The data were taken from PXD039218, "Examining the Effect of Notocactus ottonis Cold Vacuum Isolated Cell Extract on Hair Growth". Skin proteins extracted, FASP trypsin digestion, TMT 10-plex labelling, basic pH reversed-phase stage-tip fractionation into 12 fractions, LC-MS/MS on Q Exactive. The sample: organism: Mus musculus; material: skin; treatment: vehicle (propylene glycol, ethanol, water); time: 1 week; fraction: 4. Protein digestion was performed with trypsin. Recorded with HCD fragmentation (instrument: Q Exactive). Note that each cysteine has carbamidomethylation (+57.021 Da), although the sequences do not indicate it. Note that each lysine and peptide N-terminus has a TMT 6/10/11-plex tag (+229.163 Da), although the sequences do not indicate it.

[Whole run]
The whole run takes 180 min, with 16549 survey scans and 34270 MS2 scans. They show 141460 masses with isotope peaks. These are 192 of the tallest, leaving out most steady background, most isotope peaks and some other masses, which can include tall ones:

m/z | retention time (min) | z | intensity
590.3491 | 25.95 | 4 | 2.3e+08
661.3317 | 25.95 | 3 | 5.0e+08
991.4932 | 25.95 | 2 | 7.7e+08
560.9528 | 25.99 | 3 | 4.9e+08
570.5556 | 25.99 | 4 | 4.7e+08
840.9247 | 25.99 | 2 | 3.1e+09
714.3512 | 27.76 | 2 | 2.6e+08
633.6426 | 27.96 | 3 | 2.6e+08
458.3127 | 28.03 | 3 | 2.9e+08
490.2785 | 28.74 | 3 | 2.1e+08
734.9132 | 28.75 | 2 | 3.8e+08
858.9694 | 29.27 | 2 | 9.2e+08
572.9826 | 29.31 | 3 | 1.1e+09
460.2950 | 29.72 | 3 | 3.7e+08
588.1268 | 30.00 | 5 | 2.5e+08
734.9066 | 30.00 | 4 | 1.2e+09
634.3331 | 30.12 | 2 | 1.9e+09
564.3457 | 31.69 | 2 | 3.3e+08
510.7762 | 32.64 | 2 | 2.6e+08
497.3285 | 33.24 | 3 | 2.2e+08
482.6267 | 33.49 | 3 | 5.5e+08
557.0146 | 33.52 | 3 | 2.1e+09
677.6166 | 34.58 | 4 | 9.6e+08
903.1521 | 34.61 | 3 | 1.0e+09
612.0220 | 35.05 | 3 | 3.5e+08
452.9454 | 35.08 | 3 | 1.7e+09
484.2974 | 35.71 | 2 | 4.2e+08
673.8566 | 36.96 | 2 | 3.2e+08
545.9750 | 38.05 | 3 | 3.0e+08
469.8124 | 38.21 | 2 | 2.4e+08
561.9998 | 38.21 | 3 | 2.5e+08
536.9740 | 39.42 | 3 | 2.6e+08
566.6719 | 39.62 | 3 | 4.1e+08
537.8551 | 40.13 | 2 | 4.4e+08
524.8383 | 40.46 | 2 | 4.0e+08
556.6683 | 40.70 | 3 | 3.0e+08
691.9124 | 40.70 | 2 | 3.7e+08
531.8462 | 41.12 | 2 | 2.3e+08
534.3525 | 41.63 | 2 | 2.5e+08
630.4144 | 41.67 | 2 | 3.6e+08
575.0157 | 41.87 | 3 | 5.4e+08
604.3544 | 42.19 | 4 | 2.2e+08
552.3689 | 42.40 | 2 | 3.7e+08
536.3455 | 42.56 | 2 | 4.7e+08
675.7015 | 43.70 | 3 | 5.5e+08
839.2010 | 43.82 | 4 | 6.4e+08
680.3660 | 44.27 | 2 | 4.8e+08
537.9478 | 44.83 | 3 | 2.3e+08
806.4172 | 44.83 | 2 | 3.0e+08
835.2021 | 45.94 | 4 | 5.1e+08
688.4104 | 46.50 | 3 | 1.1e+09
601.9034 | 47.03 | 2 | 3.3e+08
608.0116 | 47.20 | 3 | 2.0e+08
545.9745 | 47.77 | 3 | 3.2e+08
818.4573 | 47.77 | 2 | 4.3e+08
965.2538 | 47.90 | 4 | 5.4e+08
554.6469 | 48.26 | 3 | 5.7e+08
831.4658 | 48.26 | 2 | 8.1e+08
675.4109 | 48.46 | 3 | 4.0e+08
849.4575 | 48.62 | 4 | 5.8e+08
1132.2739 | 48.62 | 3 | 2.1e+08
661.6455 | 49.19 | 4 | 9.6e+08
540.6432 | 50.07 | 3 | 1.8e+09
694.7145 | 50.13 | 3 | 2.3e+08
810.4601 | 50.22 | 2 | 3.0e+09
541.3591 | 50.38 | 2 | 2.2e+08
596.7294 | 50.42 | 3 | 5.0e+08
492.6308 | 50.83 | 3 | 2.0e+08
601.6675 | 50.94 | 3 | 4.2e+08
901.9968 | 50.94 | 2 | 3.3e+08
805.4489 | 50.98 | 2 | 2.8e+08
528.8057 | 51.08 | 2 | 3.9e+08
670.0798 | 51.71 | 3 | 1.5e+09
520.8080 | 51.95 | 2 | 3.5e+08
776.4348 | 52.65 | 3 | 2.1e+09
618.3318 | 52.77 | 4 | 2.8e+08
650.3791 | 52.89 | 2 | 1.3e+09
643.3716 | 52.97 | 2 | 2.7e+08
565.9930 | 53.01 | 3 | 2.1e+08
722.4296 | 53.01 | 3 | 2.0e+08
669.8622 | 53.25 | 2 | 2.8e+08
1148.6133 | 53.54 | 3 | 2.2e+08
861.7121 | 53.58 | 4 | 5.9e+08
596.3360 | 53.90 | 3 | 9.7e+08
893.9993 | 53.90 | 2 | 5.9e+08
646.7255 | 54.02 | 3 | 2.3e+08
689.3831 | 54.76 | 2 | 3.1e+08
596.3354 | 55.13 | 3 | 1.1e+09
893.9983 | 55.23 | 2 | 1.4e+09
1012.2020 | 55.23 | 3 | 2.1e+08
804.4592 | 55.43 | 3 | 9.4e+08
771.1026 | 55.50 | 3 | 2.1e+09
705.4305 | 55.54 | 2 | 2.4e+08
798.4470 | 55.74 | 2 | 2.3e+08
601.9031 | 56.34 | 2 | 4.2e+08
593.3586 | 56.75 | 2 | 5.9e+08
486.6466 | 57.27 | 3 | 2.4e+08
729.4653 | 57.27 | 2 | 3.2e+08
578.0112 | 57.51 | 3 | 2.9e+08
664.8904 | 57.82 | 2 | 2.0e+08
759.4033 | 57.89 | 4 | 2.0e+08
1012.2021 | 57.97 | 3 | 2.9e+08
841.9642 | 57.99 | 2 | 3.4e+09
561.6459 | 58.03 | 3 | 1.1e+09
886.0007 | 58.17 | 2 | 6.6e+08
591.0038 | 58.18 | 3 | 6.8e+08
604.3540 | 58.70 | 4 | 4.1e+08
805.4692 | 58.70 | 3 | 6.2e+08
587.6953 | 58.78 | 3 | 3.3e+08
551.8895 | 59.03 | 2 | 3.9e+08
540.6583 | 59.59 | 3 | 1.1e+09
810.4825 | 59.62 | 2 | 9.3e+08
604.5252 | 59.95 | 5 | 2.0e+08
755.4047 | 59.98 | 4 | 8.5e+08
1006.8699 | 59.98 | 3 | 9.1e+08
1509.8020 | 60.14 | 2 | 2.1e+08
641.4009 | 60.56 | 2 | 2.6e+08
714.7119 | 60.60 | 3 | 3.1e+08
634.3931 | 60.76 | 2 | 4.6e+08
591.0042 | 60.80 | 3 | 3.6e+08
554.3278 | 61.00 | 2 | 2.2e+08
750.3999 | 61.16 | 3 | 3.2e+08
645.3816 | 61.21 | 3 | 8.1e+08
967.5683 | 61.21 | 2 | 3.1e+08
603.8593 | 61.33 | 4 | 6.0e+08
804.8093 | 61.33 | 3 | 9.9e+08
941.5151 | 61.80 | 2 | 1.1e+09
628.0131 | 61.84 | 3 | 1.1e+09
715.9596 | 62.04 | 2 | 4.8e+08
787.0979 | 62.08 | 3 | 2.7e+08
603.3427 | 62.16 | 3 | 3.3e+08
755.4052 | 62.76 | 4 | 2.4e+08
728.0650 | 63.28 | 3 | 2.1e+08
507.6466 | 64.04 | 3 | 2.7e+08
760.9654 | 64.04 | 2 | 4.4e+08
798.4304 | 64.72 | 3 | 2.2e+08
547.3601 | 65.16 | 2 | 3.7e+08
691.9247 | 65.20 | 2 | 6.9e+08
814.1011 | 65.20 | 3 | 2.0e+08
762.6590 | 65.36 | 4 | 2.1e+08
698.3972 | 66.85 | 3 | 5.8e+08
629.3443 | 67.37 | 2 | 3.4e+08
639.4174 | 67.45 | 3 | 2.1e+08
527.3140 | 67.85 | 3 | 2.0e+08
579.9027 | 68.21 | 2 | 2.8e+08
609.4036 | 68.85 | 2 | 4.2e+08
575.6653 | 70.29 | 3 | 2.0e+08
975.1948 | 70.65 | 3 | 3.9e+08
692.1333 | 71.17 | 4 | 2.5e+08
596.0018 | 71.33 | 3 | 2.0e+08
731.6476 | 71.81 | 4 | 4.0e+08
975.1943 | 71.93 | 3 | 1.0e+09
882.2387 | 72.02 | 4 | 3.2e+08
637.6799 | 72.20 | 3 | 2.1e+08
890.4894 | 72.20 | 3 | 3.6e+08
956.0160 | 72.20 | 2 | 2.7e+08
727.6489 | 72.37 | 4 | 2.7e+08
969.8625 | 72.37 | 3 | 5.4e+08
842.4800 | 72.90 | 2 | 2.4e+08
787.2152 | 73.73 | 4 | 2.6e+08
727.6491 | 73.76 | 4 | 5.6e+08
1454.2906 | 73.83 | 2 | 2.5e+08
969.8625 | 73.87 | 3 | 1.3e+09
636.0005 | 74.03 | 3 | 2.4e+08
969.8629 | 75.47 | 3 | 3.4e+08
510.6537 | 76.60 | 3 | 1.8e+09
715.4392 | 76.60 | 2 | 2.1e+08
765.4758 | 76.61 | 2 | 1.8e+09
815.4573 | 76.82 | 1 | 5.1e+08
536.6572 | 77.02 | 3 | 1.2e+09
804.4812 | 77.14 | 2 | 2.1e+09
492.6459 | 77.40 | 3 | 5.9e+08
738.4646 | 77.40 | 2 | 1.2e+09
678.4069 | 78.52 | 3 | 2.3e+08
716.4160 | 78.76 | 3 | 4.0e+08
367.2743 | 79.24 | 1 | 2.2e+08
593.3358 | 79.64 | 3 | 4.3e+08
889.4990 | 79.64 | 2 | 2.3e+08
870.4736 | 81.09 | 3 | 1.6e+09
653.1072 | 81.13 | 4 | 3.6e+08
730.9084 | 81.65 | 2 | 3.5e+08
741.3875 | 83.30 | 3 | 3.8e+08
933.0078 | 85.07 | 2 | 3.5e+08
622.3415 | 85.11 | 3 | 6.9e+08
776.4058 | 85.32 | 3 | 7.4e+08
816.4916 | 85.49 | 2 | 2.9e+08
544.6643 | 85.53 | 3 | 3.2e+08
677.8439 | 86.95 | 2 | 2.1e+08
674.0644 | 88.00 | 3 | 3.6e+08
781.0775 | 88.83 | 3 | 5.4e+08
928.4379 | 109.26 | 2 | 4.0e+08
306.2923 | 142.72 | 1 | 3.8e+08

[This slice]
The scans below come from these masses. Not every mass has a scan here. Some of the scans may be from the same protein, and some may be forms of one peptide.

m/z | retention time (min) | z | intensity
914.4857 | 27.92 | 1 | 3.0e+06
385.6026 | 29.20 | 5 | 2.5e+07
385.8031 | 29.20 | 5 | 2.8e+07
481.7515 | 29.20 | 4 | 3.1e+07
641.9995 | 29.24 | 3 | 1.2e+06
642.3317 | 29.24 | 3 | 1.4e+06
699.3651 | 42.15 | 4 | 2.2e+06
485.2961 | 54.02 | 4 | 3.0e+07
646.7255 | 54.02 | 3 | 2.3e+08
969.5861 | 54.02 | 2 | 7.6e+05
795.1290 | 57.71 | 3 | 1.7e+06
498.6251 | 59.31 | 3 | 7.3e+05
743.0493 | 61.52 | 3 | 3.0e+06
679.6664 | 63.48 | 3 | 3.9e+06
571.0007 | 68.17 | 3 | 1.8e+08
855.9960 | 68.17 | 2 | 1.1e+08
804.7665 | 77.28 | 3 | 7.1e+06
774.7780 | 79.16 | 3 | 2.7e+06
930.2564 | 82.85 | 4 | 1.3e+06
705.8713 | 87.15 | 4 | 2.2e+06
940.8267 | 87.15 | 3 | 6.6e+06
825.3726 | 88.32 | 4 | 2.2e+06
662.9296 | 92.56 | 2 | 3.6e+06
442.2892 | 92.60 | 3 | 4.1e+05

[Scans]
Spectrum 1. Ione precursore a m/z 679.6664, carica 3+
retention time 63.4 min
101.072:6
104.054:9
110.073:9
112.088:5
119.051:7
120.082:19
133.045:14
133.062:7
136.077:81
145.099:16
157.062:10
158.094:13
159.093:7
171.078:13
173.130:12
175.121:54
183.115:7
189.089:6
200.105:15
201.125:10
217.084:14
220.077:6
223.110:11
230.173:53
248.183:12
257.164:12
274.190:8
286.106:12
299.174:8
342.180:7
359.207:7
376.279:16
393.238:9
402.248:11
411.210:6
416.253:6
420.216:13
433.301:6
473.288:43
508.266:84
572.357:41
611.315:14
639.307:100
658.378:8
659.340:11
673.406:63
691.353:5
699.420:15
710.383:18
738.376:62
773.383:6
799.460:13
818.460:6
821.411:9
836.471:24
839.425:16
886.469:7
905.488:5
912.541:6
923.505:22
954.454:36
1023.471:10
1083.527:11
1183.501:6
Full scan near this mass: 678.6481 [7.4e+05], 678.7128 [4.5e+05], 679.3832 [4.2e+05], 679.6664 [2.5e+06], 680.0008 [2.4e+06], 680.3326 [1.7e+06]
First choice: YDMVTDCSYTVAQVR
Assignment confidence: 0.99
Fragment assignments:
- 101.072: immonium Q
- 104.054: immonium M
- 112.088: immonium R-NH3
- 133.045: immonium C(cam)
- 136.077: immonium Y
- 158.094: y1-NH3
- 173.130: int VT-CO
- 175.121: y1
- 183.115: int VT-H2O
- 189.089: int TD-CO
- 200.105: int AQ
- 201.125: int VT
- 217.084: int TD
- 230.173: tag ion
- 257.164: y2-NH3
- 274.190: y2
- 299.174: int VAQ
- 393.238: b1
- 402.248: y3
- 473.288: y4
- 508.266: b2
- 572.357: y5
- 611.315: a3
- 639.307: b3
- 673.406: y6
- 710.383: a4
- 738.376: b4
- 818.460: y7-H2O
- 821.411: b5-H2O
- 836.471: y7
- 839.425: b5
- 905.488: y8-H2O
- 923.505: y8
- 954.454: b6
- 1083.527: y9
- 1183.501: b8-H2O

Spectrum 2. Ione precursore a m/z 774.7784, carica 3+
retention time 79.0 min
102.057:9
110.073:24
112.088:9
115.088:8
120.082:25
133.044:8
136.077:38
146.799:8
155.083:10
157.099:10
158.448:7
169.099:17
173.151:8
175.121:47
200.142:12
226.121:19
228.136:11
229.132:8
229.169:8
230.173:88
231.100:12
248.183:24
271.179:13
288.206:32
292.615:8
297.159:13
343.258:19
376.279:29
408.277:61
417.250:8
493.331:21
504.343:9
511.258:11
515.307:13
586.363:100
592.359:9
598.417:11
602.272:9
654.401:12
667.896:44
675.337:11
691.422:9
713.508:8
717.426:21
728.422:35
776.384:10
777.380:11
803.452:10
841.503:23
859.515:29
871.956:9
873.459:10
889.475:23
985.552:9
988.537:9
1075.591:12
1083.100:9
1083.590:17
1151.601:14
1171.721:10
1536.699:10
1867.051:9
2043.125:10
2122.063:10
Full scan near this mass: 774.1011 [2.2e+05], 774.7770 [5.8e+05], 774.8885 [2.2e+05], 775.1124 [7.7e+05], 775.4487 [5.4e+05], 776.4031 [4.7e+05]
First choice: LKDLGADYVLTEEELR
Assignment confidence: 0.99
Fragment assignments:
- 102.057: immonium E
- 112.088: immonium R-NH3
- 136.077: immonium Y
- 175.121: y1
- 230.173: tag ion
- 231.100: int TE
- 271.179: y2-NH3
- 288.206: y2
- 343.258: b1
- 408.277: b3++
- 417.250: y3
- 493.331: b5++
- 586.363: b7++
- 667.896: b8++
- 675.337: y5
- 717.426: b9++
- 776.384: y6
- 889.475: y7
- 988.537: y8
- 1151.601: y9
- 1171.721: b7

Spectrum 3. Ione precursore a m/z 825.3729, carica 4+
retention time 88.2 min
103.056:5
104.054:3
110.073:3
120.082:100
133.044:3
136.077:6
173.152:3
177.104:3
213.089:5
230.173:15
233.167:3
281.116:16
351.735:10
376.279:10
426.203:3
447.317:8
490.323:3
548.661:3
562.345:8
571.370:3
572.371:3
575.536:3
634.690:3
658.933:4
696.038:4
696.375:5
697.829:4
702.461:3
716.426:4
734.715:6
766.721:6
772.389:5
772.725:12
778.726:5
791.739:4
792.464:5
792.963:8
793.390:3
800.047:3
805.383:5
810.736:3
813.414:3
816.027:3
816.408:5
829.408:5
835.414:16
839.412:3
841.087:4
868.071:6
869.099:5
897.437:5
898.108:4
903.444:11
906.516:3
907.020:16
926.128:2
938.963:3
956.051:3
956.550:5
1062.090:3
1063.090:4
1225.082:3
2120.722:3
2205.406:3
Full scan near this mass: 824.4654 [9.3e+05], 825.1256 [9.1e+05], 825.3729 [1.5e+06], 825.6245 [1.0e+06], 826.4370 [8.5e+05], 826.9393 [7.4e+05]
First choice: unassigned

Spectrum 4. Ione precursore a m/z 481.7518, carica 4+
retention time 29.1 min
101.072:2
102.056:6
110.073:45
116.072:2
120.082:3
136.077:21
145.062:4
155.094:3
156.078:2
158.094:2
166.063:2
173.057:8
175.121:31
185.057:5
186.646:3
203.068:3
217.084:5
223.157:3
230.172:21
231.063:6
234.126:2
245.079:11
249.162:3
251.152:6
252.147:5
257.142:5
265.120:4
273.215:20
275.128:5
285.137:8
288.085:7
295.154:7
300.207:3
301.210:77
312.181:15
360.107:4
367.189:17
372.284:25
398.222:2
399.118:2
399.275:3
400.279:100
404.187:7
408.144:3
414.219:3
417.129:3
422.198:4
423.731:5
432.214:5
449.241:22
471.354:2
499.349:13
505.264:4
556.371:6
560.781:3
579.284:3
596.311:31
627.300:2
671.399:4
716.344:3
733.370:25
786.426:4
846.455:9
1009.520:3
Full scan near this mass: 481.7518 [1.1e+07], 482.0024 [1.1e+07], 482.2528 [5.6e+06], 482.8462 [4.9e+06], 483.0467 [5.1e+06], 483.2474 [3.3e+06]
First choice: AVVGDDEYLHFHHR
Assignment confidence: 0.99
Fragment assignments:
- 102.056: immonium E
- 110.073: immonium H
- 120.082: immonium F
- 136.077: immonium Y
- 145.062: int GD-CO
- 158.094: y1-NH3
- 173.057: int GD
- 175.121: y1
- 203.068: int DD-CO
- 217.084: int DE-CO
- 223.157: int LH-CO
- 230.172: tag ion
- 231.063: int DD
- 245.079: int DE
- 251.152: int LH
- 257.142: int HF-CO
- 273.215: a1
- 275.128: int HH
- 285.137: int HF
- 288.085: int GDD
- 295.154: y2-NH3
- 301.210: b1
- 312.181: y2
- 360.107: int DDE
- 367.189: y5++
- 372.284: a2
- 398.222: int LHF
- 400.279: b2
- 408.144: int DEY
- 414.219: int YLH
- 417.129: int GDDE
- 422.198: int HFH
- 423.731: y6++
- 432.214: y3-NH3
- 449.241: y3
- 471.354: a3
- 499.349: b3
- 505.264: y7++
- 556.371: b4
- 560.781: y8-H2O++
- 579.284: y4-NH3
- 596.311: y4
- 627.300: y9++
- 671.399: b5
- 716.344: y5-NH3
- 733.370: y5
- 786.426: b6
- 846.455: y6
- 1009.520: y7

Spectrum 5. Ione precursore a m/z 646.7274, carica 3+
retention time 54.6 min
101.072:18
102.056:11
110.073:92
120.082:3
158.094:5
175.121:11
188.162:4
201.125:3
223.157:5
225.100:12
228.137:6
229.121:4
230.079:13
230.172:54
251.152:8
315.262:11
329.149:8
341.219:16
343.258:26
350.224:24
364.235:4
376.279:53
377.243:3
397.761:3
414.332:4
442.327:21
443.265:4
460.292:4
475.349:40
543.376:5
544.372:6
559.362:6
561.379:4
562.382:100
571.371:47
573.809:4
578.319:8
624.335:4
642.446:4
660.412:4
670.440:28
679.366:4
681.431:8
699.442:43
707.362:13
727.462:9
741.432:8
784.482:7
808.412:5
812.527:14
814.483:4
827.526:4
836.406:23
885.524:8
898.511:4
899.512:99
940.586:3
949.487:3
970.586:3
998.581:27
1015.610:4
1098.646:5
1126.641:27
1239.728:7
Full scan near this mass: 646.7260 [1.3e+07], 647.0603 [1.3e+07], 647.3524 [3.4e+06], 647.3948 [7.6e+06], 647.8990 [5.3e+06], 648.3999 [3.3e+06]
First choice: LVEVGGDVQLHSVK
Assignment confidence: 0.99
Fragment assignments:
- 101.072: immonium Q
- 102.056: immonium E
- 110.073: immonium H
- 201.125: int VE-CO
- 223.157: int LH-CO
- 225.100: int HS
- 228.137: int VQ
- 229.121: int VE
- 230.079: int GGD
- 230.172: tag ion
- 251.152: int LH
- 315.262: a1
- 329.149: int VGGD
- 341.219: y4-H2O++
- 343.258: b1
- 350.224: y4++
- 376.279: y1
- 397.761: y5-H2O++
- 414.332: a2
- 442.327: b2
- 475.349: y2
- 543.376: a3
- 544.372: y3-H2O
- 562.382: y3
- 571.371: b3
- 642.446: a4
- 670.440: b4
- 681.431: y4-H2O
- 699.442: y4
- 727.462: b5
- 784.482: b6
- 812.527: y5
- 899.512: b7
- 940.586: y6
- 970.586: a8
- 998.581: b8
- 1098.646: a9
- 1126.641: b9
- 1239.728: b10

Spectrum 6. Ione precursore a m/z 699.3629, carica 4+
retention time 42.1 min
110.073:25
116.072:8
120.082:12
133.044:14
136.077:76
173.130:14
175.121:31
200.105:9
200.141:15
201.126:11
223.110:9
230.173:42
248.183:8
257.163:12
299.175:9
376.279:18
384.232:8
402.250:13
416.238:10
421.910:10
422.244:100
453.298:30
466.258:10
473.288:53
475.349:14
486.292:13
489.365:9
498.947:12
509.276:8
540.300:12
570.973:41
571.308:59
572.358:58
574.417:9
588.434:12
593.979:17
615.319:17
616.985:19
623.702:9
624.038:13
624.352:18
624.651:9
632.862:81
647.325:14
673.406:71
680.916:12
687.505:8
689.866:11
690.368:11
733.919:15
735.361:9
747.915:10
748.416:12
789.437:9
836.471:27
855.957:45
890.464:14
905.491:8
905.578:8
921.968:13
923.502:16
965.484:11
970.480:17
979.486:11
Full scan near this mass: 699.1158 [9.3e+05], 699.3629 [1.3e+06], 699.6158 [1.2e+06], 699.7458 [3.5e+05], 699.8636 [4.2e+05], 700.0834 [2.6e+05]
First choice: RNEKYDMVTDCSYTVAQVR at M+1
Assignment confidence: 0.99
Fragment assignments:
- 133.044: immonium C(cam)
- 136.077: immonium Y
- 173.130: int VT-CO
- 175.121: y1
- 200.105: int AQ
- 201.126: int VT
- 230.173: tag ion
- 257.163: y2-NH3
- 299.175: int VAQ
- 402.250: y3
- 422.244: b6+++
- 473.288: y4
- 498.947: b8+++
- 570.973: b10+++
- 571.308: b10+++ M+1
- 572.358: y5
- 624.352: b6-NH3++
- 632.862: b6++
- 673.406: y6
- 689.866: b7-NH3++
- 690.368: b7-NH3++ M+1
- 747.915: b8++
- 748.416: b8++ M+1
- 789.437: b9-H2O++
- 836.471: y7
- 855.957: b10++
- 905.491: y8-H2O
- 923.502: y8
- 970.480: b12-H2O++
- 979.486: b12++

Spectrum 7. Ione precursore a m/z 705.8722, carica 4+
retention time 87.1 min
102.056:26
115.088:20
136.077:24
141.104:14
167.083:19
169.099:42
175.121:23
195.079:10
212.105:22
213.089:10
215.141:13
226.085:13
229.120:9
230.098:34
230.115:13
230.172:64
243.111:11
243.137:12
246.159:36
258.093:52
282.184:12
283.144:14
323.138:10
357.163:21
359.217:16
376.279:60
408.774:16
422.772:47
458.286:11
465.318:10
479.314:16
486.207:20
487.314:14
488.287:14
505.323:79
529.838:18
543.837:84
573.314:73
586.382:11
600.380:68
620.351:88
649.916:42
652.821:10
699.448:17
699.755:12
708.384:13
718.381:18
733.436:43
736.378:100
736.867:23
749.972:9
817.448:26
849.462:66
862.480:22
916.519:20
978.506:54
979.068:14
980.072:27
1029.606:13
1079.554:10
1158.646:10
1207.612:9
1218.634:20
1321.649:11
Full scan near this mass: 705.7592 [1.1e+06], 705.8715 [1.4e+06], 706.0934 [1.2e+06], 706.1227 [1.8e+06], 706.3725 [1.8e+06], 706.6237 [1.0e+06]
First choice: EVDYLETQNPALPCVELDEK
Assignment confidence: 0.99
Fragment assignments:
- 102.056: immonium E
- 136.077: immonium Y
- 141.104: int PA-CO
- 169.099: int PA
- 212.105: int NP
- 215.141: int LE-CO
- 229.120: int VE
- 230.098: int PC-CO
- 230.115: int TQ
- 230.172: tag ion
- 243.111: int QN
- 243.137: int LE
- 258.093: int PC
- 282.184: int PAL
- 283.144: int NPA
- 357.163: int PCV
- 359.217: b1
- 376.279: y1
- 458.286: b2
- 486.207: int PCVE
- 487.314: y2-H2O
- 505.323: y2
- 573.314: b3
- 620.351: y3
- 708.384: a4
- 733.436: y4
- 736.378: b4
- 849.462: b5
- 862.480: y5
- 978.506: b6
- 1079.554: b7
- 1207.612: b8
- 1218.634: y8
- 1321.649: b9
Another precursor seems to contribute: KQELELVVTELEAR (3+), giving y1 175.121, y2 246.159, y4 488.287, y6 718.381, y7 817.448, y8 916.519, y9 1029.606, y10 1158.646

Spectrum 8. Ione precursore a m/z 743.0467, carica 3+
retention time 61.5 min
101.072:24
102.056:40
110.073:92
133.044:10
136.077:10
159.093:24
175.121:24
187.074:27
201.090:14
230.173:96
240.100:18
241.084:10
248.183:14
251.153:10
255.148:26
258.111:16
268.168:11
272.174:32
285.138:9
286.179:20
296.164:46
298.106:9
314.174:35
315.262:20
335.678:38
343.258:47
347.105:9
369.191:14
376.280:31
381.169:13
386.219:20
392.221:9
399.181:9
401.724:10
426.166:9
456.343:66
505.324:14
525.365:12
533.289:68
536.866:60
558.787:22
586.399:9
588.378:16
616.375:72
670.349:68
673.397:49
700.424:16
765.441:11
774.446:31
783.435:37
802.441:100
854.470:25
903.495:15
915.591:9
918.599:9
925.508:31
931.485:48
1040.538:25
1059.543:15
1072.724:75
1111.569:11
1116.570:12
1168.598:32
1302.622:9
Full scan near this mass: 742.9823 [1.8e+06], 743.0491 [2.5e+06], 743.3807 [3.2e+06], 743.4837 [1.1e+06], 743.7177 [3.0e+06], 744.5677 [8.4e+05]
First choice: LLCGEEQGADAALHFNPR
Assignment confidence: 0.99
Fragment assignments:
- 101.072: immonium Q
- 102.056: immonium E
- 110.073: immonium H
- 133.044: immonium C(cam)
- 175.121: y1
- 187.074: int GE
- 230.173: tag ion
- 240.100: int EQ-H2O
- 251.153: int LH
- 255.148: y2-NH3
- 258.111: int EQ
- 272.174: y2
- 285.138: int HF
- 315.262: a1
- 335.678: y5++
- 343.258: b1
- 347.105: int CGE
- 369.191: y3-NH3
- 386.219: y3
- 392.221: y6++
- 399.181: int HFN
- 456.343: b2
- 533.289: y4
- 588.378: a3
- 616.375: b3
- 670.349: y5
- 673.397: b4
- 774.446: a5
- 783.435: y6
- 802.441: b5
- 854.470: y7
- 903.495: a6
- 925.508: y8
- 931.485: b6
- 1040.538: y9
- 1059.543: b7
- 1111.569: y10
- 1116.570: b8
- 1168.598: y11
- 1302.622: b10

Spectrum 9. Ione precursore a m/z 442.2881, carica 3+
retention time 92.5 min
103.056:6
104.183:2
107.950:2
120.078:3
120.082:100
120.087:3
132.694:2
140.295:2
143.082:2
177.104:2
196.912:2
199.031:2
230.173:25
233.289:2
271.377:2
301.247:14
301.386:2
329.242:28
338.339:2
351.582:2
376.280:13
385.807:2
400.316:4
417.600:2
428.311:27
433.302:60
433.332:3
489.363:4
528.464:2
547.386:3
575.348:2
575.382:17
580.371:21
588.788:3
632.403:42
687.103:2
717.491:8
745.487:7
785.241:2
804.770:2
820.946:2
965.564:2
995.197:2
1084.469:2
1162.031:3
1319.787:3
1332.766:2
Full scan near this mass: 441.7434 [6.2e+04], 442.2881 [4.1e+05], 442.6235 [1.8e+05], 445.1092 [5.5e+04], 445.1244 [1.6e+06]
First choice: VVFGLFGK
Assignment confidence: 0.99
Fragment assignments:
- 120.082: immonium F
- 230.173: tag ion
- 301.247: a1
- 329.242: b1
- 376.280: y1
- 400.316: a2
- 428.311: b2
- 433.302: y2
- 547.386: a3
- 575.382: b3
- 580.371: y3
- 632.403: b4
- 717.491: a5
- 745.487: b5

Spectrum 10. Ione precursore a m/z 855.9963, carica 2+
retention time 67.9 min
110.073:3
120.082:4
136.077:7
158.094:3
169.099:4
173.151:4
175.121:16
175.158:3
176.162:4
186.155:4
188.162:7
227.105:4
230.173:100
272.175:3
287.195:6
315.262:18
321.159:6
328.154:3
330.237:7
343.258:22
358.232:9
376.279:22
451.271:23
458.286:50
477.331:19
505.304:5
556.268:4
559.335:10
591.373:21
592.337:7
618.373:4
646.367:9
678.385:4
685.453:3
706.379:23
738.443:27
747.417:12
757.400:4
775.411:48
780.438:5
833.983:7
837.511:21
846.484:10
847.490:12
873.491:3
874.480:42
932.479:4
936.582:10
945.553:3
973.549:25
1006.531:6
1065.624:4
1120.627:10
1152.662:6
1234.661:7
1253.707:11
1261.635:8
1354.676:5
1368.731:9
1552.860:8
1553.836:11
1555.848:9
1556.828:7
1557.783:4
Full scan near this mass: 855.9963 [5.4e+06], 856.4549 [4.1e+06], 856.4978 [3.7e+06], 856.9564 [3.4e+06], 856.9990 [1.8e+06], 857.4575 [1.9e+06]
First choice: LDTSEVVFNTK
Assignment confidence: 0.99
Fragment assignments:
- 120.082: immonium F
- 230.173: tag ion
- 315.262: a1
- 343.258: b1
- 376.279: y1
- 458.286: b2
- 477.331: y2
- 559.335: b3
- 591.373: y3
- 618.373: a4
- 646.367: b4
- 738.443: y4
- 747.417: a5
- 757.400: b5-H2O
- 775.411: b5
- 837.511: y5
- 846.484: a6
- 847.490: parent-NH3++
- 874.480: b6
- 936.582: y6
- 945.553: a7
- 973.549: b7
- 1065.624: y7
- 1120.627: b8
- 1152.662: y8
- 1234.661: b9
- 1253.707: y9
- 1368.731: y10
Another precursor seems to contribute: GAFSNPETLDLYR (2+), giving y1 175.121, b2 358.232, y3 451.271, b3 505.304, b4 592.337, b5 706.379, y6 780.438, b7 932.479, y8 1006.531, b10 1261.635, y11 1354.676

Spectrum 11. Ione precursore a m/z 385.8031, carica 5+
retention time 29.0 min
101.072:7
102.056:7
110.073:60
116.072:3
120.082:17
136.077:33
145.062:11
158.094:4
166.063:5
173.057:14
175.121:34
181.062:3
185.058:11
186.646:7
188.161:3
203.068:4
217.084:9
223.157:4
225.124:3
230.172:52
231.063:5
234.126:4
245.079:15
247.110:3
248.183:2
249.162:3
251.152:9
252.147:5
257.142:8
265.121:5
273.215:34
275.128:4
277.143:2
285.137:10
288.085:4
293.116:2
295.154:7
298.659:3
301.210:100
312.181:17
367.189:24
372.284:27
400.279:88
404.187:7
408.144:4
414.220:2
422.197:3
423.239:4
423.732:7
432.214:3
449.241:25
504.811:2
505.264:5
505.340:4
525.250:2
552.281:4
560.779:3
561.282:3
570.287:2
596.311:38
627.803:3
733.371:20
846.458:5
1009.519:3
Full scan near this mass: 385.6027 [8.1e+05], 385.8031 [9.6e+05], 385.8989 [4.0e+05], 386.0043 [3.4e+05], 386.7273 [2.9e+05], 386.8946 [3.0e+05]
First choice: AVVGDDEYLHFHHR at M+1
Assignment confidence: 0.99
Fragment assignments:
- 102.056: immonium E
- 110.073: immonium H
- 120.082: immonium F
- 136.077: immonium Y
- 145.062: int GD-CO
- 158.094: y1-NH3
- 173.057: int GD
- 175.121: y1
- 203.068: int DD-CO
- 217.084: int DE-CO
- 223.157: int LH-CO
- 225.124: y3++
- 230.172: tag ion
- 231.063: int DD
- 245.079: int DE
- 251.152: int LH
- 257.142: int HF-CO
- 265.121: int EY-CO
- 273.215: a1
- 275.128: int HH
- 285.137: int HF
- 288.085: int GDD
- 293.116: int EY
- 295.154: y2-NH3
- 298.659: y4++
- 301.210: b1
- 312.181: y2
- 367.189: y5++
- 372.284: a2
- 400.279: b2
- 408.144: int DEY
- 414.220: int YLH
- 422.197: int HFH
- 423.732: y6++
- 432.214: y3-NH3
- 449.241: y3
- 505.264: y7++
- 560.779: y8-H2O++
- 561.282: y8-H2O++ M+1
- 596.311: y4
- 733.371: y5
- 846.458: y6
- 1009.519: y7

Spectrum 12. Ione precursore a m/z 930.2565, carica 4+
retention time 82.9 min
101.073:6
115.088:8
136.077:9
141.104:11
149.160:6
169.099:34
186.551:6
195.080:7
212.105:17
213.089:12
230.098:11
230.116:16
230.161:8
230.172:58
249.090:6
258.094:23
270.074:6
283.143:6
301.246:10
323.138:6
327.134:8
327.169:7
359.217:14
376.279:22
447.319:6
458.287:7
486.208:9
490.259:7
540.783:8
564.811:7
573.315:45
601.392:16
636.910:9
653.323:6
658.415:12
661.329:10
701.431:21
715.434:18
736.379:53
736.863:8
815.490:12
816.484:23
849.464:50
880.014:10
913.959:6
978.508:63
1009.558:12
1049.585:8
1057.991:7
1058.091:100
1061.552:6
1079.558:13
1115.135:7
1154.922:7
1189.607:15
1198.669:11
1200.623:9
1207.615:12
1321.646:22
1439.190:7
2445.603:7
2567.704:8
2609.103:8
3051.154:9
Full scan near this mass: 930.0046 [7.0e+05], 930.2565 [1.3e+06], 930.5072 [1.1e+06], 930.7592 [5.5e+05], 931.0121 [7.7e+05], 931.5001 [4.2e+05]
First choice: EVDYLETQNPALPCVELDEKVTGGPGAK at M+1
Assignment confidence: 0.99
Fragment assignments:
- 101.073: immonium Q
- 136.077: immonium Y
- 141.104: int PA-CO
- 169.099: int PA
- 212.105: int NP
- 230.098: int PC-CO
- 230.116: int TQ
- 230.172: tag ion
- 258.094: int PC
- 283.143: int NPA
- 359.217: b1
- 376.279: y1
- 447.319: y2
- 458.287: b2
- 486.208: int PCVE
- 573.315: b3
- 601.392: y4
- 636.910: y9++
- 658.415: y5
- 701.431: y10++
- 715.434: y6
- 736.379: b4
- 815.490: y12++
- 816.484: y7
- 849.464: b5
- 880.014: y13++
- 978.508: b6
- 1009.558: y15++
- 1049.585: y16-NH3++
- 1058.091: y16++
- 1061.552: b7-H2O
- 1079.558: b7
- 1189.607: b8-H2O
- 1198.669: y19++
- 1207.615: b8
- 1321.646: b9

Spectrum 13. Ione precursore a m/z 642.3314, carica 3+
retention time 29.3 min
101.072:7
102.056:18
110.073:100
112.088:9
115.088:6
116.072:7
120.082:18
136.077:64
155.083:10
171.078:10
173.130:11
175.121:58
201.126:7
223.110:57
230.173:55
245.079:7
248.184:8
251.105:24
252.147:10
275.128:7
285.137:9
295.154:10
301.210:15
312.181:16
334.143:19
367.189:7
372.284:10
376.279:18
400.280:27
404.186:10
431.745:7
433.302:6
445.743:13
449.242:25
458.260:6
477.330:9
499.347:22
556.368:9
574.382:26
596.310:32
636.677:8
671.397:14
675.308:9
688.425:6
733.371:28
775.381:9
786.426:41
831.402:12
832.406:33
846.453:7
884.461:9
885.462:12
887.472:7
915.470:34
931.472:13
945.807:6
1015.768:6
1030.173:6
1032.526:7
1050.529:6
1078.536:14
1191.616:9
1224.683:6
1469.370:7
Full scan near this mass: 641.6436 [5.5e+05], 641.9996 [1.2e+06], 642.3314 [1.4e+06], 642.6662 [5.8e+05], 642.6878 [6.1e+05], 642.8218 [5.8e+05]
First choice: AVVGDDEYLHFHHR at M+1
Assignment confidence: 0.99
Fragment assignments:
- 102.056: immonium E
- 110.073: immonium H
- 112.088: immonium R-NH3
- 120.082: immonium F
- 136.077: immonium Y
- 175.121: y1
- 230.173: tag ion
- 245.079: int DE
- 275.128: int HH
- 285.137: int HF
- 295.154: y2-NH3
- 301.210: b1
- 312.181: y2
- 367.189: y5++
- 372.284: a2
- 400.280: b2
- 449.242: y3
- 499.347: b3
- 556.368: b4
- 596.310: y4
- 671.397: b5
- 733.371: y5
- 786.426: b6
- 846.453: y6
- 887.472: a7
- 915.470: b7
- 1078.536: b8
- 1191.616: b9

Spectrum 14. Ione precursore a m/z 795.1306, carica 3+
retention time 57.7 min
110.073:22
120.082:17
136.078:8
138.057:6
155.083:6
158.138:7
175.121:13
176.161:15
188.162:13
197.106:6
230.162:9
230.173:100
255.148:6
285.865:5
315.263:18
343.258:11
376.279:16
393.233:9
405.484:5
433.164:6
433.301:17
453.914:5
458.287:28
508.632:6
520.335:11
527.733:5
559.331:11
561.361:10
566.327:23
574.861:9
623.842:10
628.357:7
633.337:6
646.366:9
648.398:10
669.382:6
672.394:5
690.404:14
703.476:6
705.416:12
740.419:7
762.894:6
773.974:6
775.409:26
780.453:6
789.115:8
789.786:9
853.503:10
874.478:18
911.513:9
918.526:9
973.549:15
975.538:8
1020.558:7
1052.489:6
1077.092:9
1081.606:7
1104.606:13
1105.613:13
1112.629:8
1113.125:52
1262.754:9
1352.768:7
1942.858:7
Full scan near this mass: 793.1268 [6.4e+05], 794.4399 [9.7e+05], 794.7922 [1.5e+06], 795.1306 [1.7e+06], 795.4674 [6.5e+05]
First choice: LDTSEVVFNTKEQGK at M+1
Assignment confidence: 0.99
Fragment assignments:
- 120.082: immonium F
- 230.173: tag ion
- 315.263: a1
- 343.258: b1
- 376.279: y1
- 433.164: int DTSE
- 433.301: y2
- 458.287: b2
- 559.331: b3
- 561.361: y3
- 574.861: y6++
- 628.357: b4-H2O
- 646.366: b4
- 672.394: y4-H2O
- 690.404: y4
- 705.416: y8++
- 775.409: b5
- 789.115: parent-NH3+++
- 874.478: b6
- 911.513: b12++
- 973.549: b7
- 975.538: b13++
- 1020.558: y14++
- 1262.754: y7

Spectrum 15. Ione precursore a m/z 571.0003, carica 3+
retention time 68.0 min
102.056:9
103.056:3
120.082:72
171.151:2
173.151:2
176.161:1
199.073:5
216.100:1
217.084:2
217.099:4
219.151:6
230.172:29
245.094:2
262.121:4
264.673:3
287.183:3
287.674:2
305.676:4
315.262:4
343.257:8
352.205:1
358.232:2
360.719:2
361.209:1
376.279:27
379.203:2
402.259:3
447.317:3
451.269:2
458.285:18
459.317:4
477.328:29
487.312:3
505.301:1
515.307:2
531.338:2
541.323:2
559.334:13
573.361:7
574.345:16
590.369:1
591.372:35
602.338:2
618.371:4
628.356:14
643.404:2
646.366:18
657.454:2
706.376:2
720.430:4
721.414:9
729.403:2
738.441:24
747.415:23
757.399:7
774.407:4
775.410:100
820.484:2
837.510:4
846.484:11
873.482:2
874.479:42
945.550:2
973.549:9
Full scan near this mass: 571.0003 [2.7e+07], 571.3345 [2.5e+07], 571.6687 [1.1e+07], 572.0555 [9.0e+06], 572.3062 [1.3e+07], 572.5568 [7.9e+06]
Same neutral mass as scan 10, in a different charge state and at about the same time. Recurring here: that scan's b5, b6, b7, y1, y2, y3, y4 and y5.
First choice: LDTSEVVFNTK
Assignment confidence: 0.99
Fragment assignments:
- 102.056: immonium E
- 120.082: immonium F
- 199.073: int DT-H2O
- 216.100: int NT
- 217.084: int DT
- 230.172: tag ion
- 262.121: int FN
- 287.183: y3-H2O++
- 287.674: y3-NH3++
- 315.262: a1
- 343.257: b1
- 360.719: y4-H2O++
- 361.209: y4-NH3++
- 376.279: y1
- 458.285: b2
- 459.317: y2-H2O
- 477.328: y2
- 531.338: a3
- 541.323: b3-H2O
- 559.334: b3
- 573.361: y3-H2O
- 574.345: y3-NH3
- 591.372: y3
- 618.371: a4
- 628.356: b4-H2O
- 646.366: b4
- 720.430: y4-H2O
- 721.414: y4-NH3
- 738.441: y4
- 747.415: a5
- 757.399: b5-H2O
- 775.410: b5
- 820.484: y5-NH3
- 837.510: y5
- 846.484: a6
- 874.479: b6
- 945.550: a7
- 973.549: b7

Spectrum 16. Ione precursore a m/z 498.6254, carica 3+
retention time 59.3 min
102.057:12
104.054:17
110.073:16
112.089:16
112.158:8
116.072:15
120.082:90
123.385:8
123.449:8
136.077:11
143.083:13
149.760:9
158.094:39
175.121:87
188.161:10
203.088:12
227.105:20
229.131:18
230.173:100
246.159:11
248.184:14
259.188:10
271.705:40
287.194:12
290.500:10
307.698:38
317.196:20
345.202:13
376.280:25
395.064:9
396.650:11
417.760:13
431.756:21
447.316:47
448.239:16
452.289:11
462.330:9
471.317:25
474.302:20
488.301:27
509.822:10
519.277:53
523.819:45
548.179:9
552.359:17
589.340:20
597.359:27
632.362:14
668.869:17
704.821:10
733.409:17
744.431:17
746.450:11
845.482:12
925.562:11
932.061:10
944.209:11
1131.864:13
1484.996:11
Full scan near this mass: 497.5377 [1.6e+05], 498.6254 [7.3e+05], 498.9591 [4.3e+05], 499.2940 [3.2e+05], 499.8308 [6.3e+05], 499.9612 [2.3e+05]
First choice: LRDFTLAMAAR
Assignment confidence: 0.99
Fragment assignments:
- 104.054: immonium M
- 112.089: immonium R-NH3
- 120.082: immonium F
- 143.083: int AA
- 158.094: y1-NH3
- 175.121: y1
- 203.088: int AM
- 229.131: y2-NH3
- 230.173: tag ion
- 246.159: y2
- 307.698: b3++
- 317.196: y3
- 431.756: b5++
- 448.239: y4
- 488.301: b6++
- 519.277: y5
- 523.819: b7++
- 589.340: b8++
- 597.359: b3-NH3
- 632.362: y6
- 733.409: y7
- 744.431: b4-NH3
- 845.482: b5-NH3

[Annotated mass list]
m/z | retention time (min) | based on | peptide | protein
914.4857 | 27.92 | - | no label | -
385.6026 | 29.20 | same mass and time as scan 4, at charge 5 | AVVGDDEYLHFHHR | Lgals7
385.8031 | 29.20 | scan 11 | AVVGDDEYLHFHHR at M+1 | Lgals7
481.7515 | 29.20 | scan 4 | AVVGDDEYLHFHHR | Lgals7
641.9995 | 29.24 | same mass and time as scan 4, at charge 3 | AVVGDDEYLHFHHR | Lgals7
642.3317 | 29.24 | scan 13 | AVVGDDEYLHFHHR at M+1 | Lgals7
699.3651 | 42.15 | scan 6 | RNEKYDMVTDCSYTVAQVR at M+1 | Olfml3
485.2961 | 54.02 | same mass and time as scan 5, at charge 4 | LVEVGGDVQLHSVK | Lgals7
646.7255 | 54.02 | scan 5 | LVEVGGDVQLHSVK | Lgals7
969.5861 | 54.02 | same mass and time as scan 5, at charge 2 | LVEVGGDVQLHSVK | Lgals7
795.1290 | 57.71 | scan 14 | LDTSEVVFNTKEQGK at M+1 | Lgals7
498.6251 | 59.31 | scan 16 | LRDFTLAMAAR | Olfml3
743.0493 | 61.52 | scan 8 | LLCGEEQGADAALHFNPR | Lgals7
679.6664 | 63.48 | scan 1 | YDMVTDCSYTVAQVR | Olfml3
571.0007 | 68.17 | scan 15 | LDTSEVVFNTK | Lgals7
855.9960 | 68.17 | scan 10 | LDTSEVVFNTK | Lgals7
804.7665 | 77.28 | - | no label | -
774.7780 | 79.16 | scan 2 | LKDLGADYVLTEEELR | Mecr
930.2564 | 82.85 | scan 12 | EVDYLETQNPALPCVELDEKVTGGPGAK at M+1 | Olfml3
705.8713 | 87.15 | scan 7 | EVDYLETQNPALPCVELDEK | Olfml3
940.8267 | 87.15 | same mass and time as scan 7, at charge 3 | EVDYLETQNPALPCVELDEK | Olfml3
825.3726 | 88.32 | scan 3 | no label | -
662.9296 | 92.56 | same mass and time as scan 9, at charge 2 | VVFGLFGK | Ppib
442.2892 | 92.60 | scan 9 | VVFGLFGK | Ppib

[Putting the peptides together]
- Scans 1, 6, 7, 12 and 16: 5 peptides of Olfactomedin-like protein 3 (Olfml3, Q8BK62, Mus musculus). These scans cover residues 93-120, 125-143 and 186-196 of its 406 residues.
- Scans 4, 5, 8, 10, 11, 13, 14 and 15: 5 peptides of Galectin (Lgals7, Q9CRB1, Mus musculus). These scans cover residues 37-69, 100-113 and 121-134 of its 136 residues.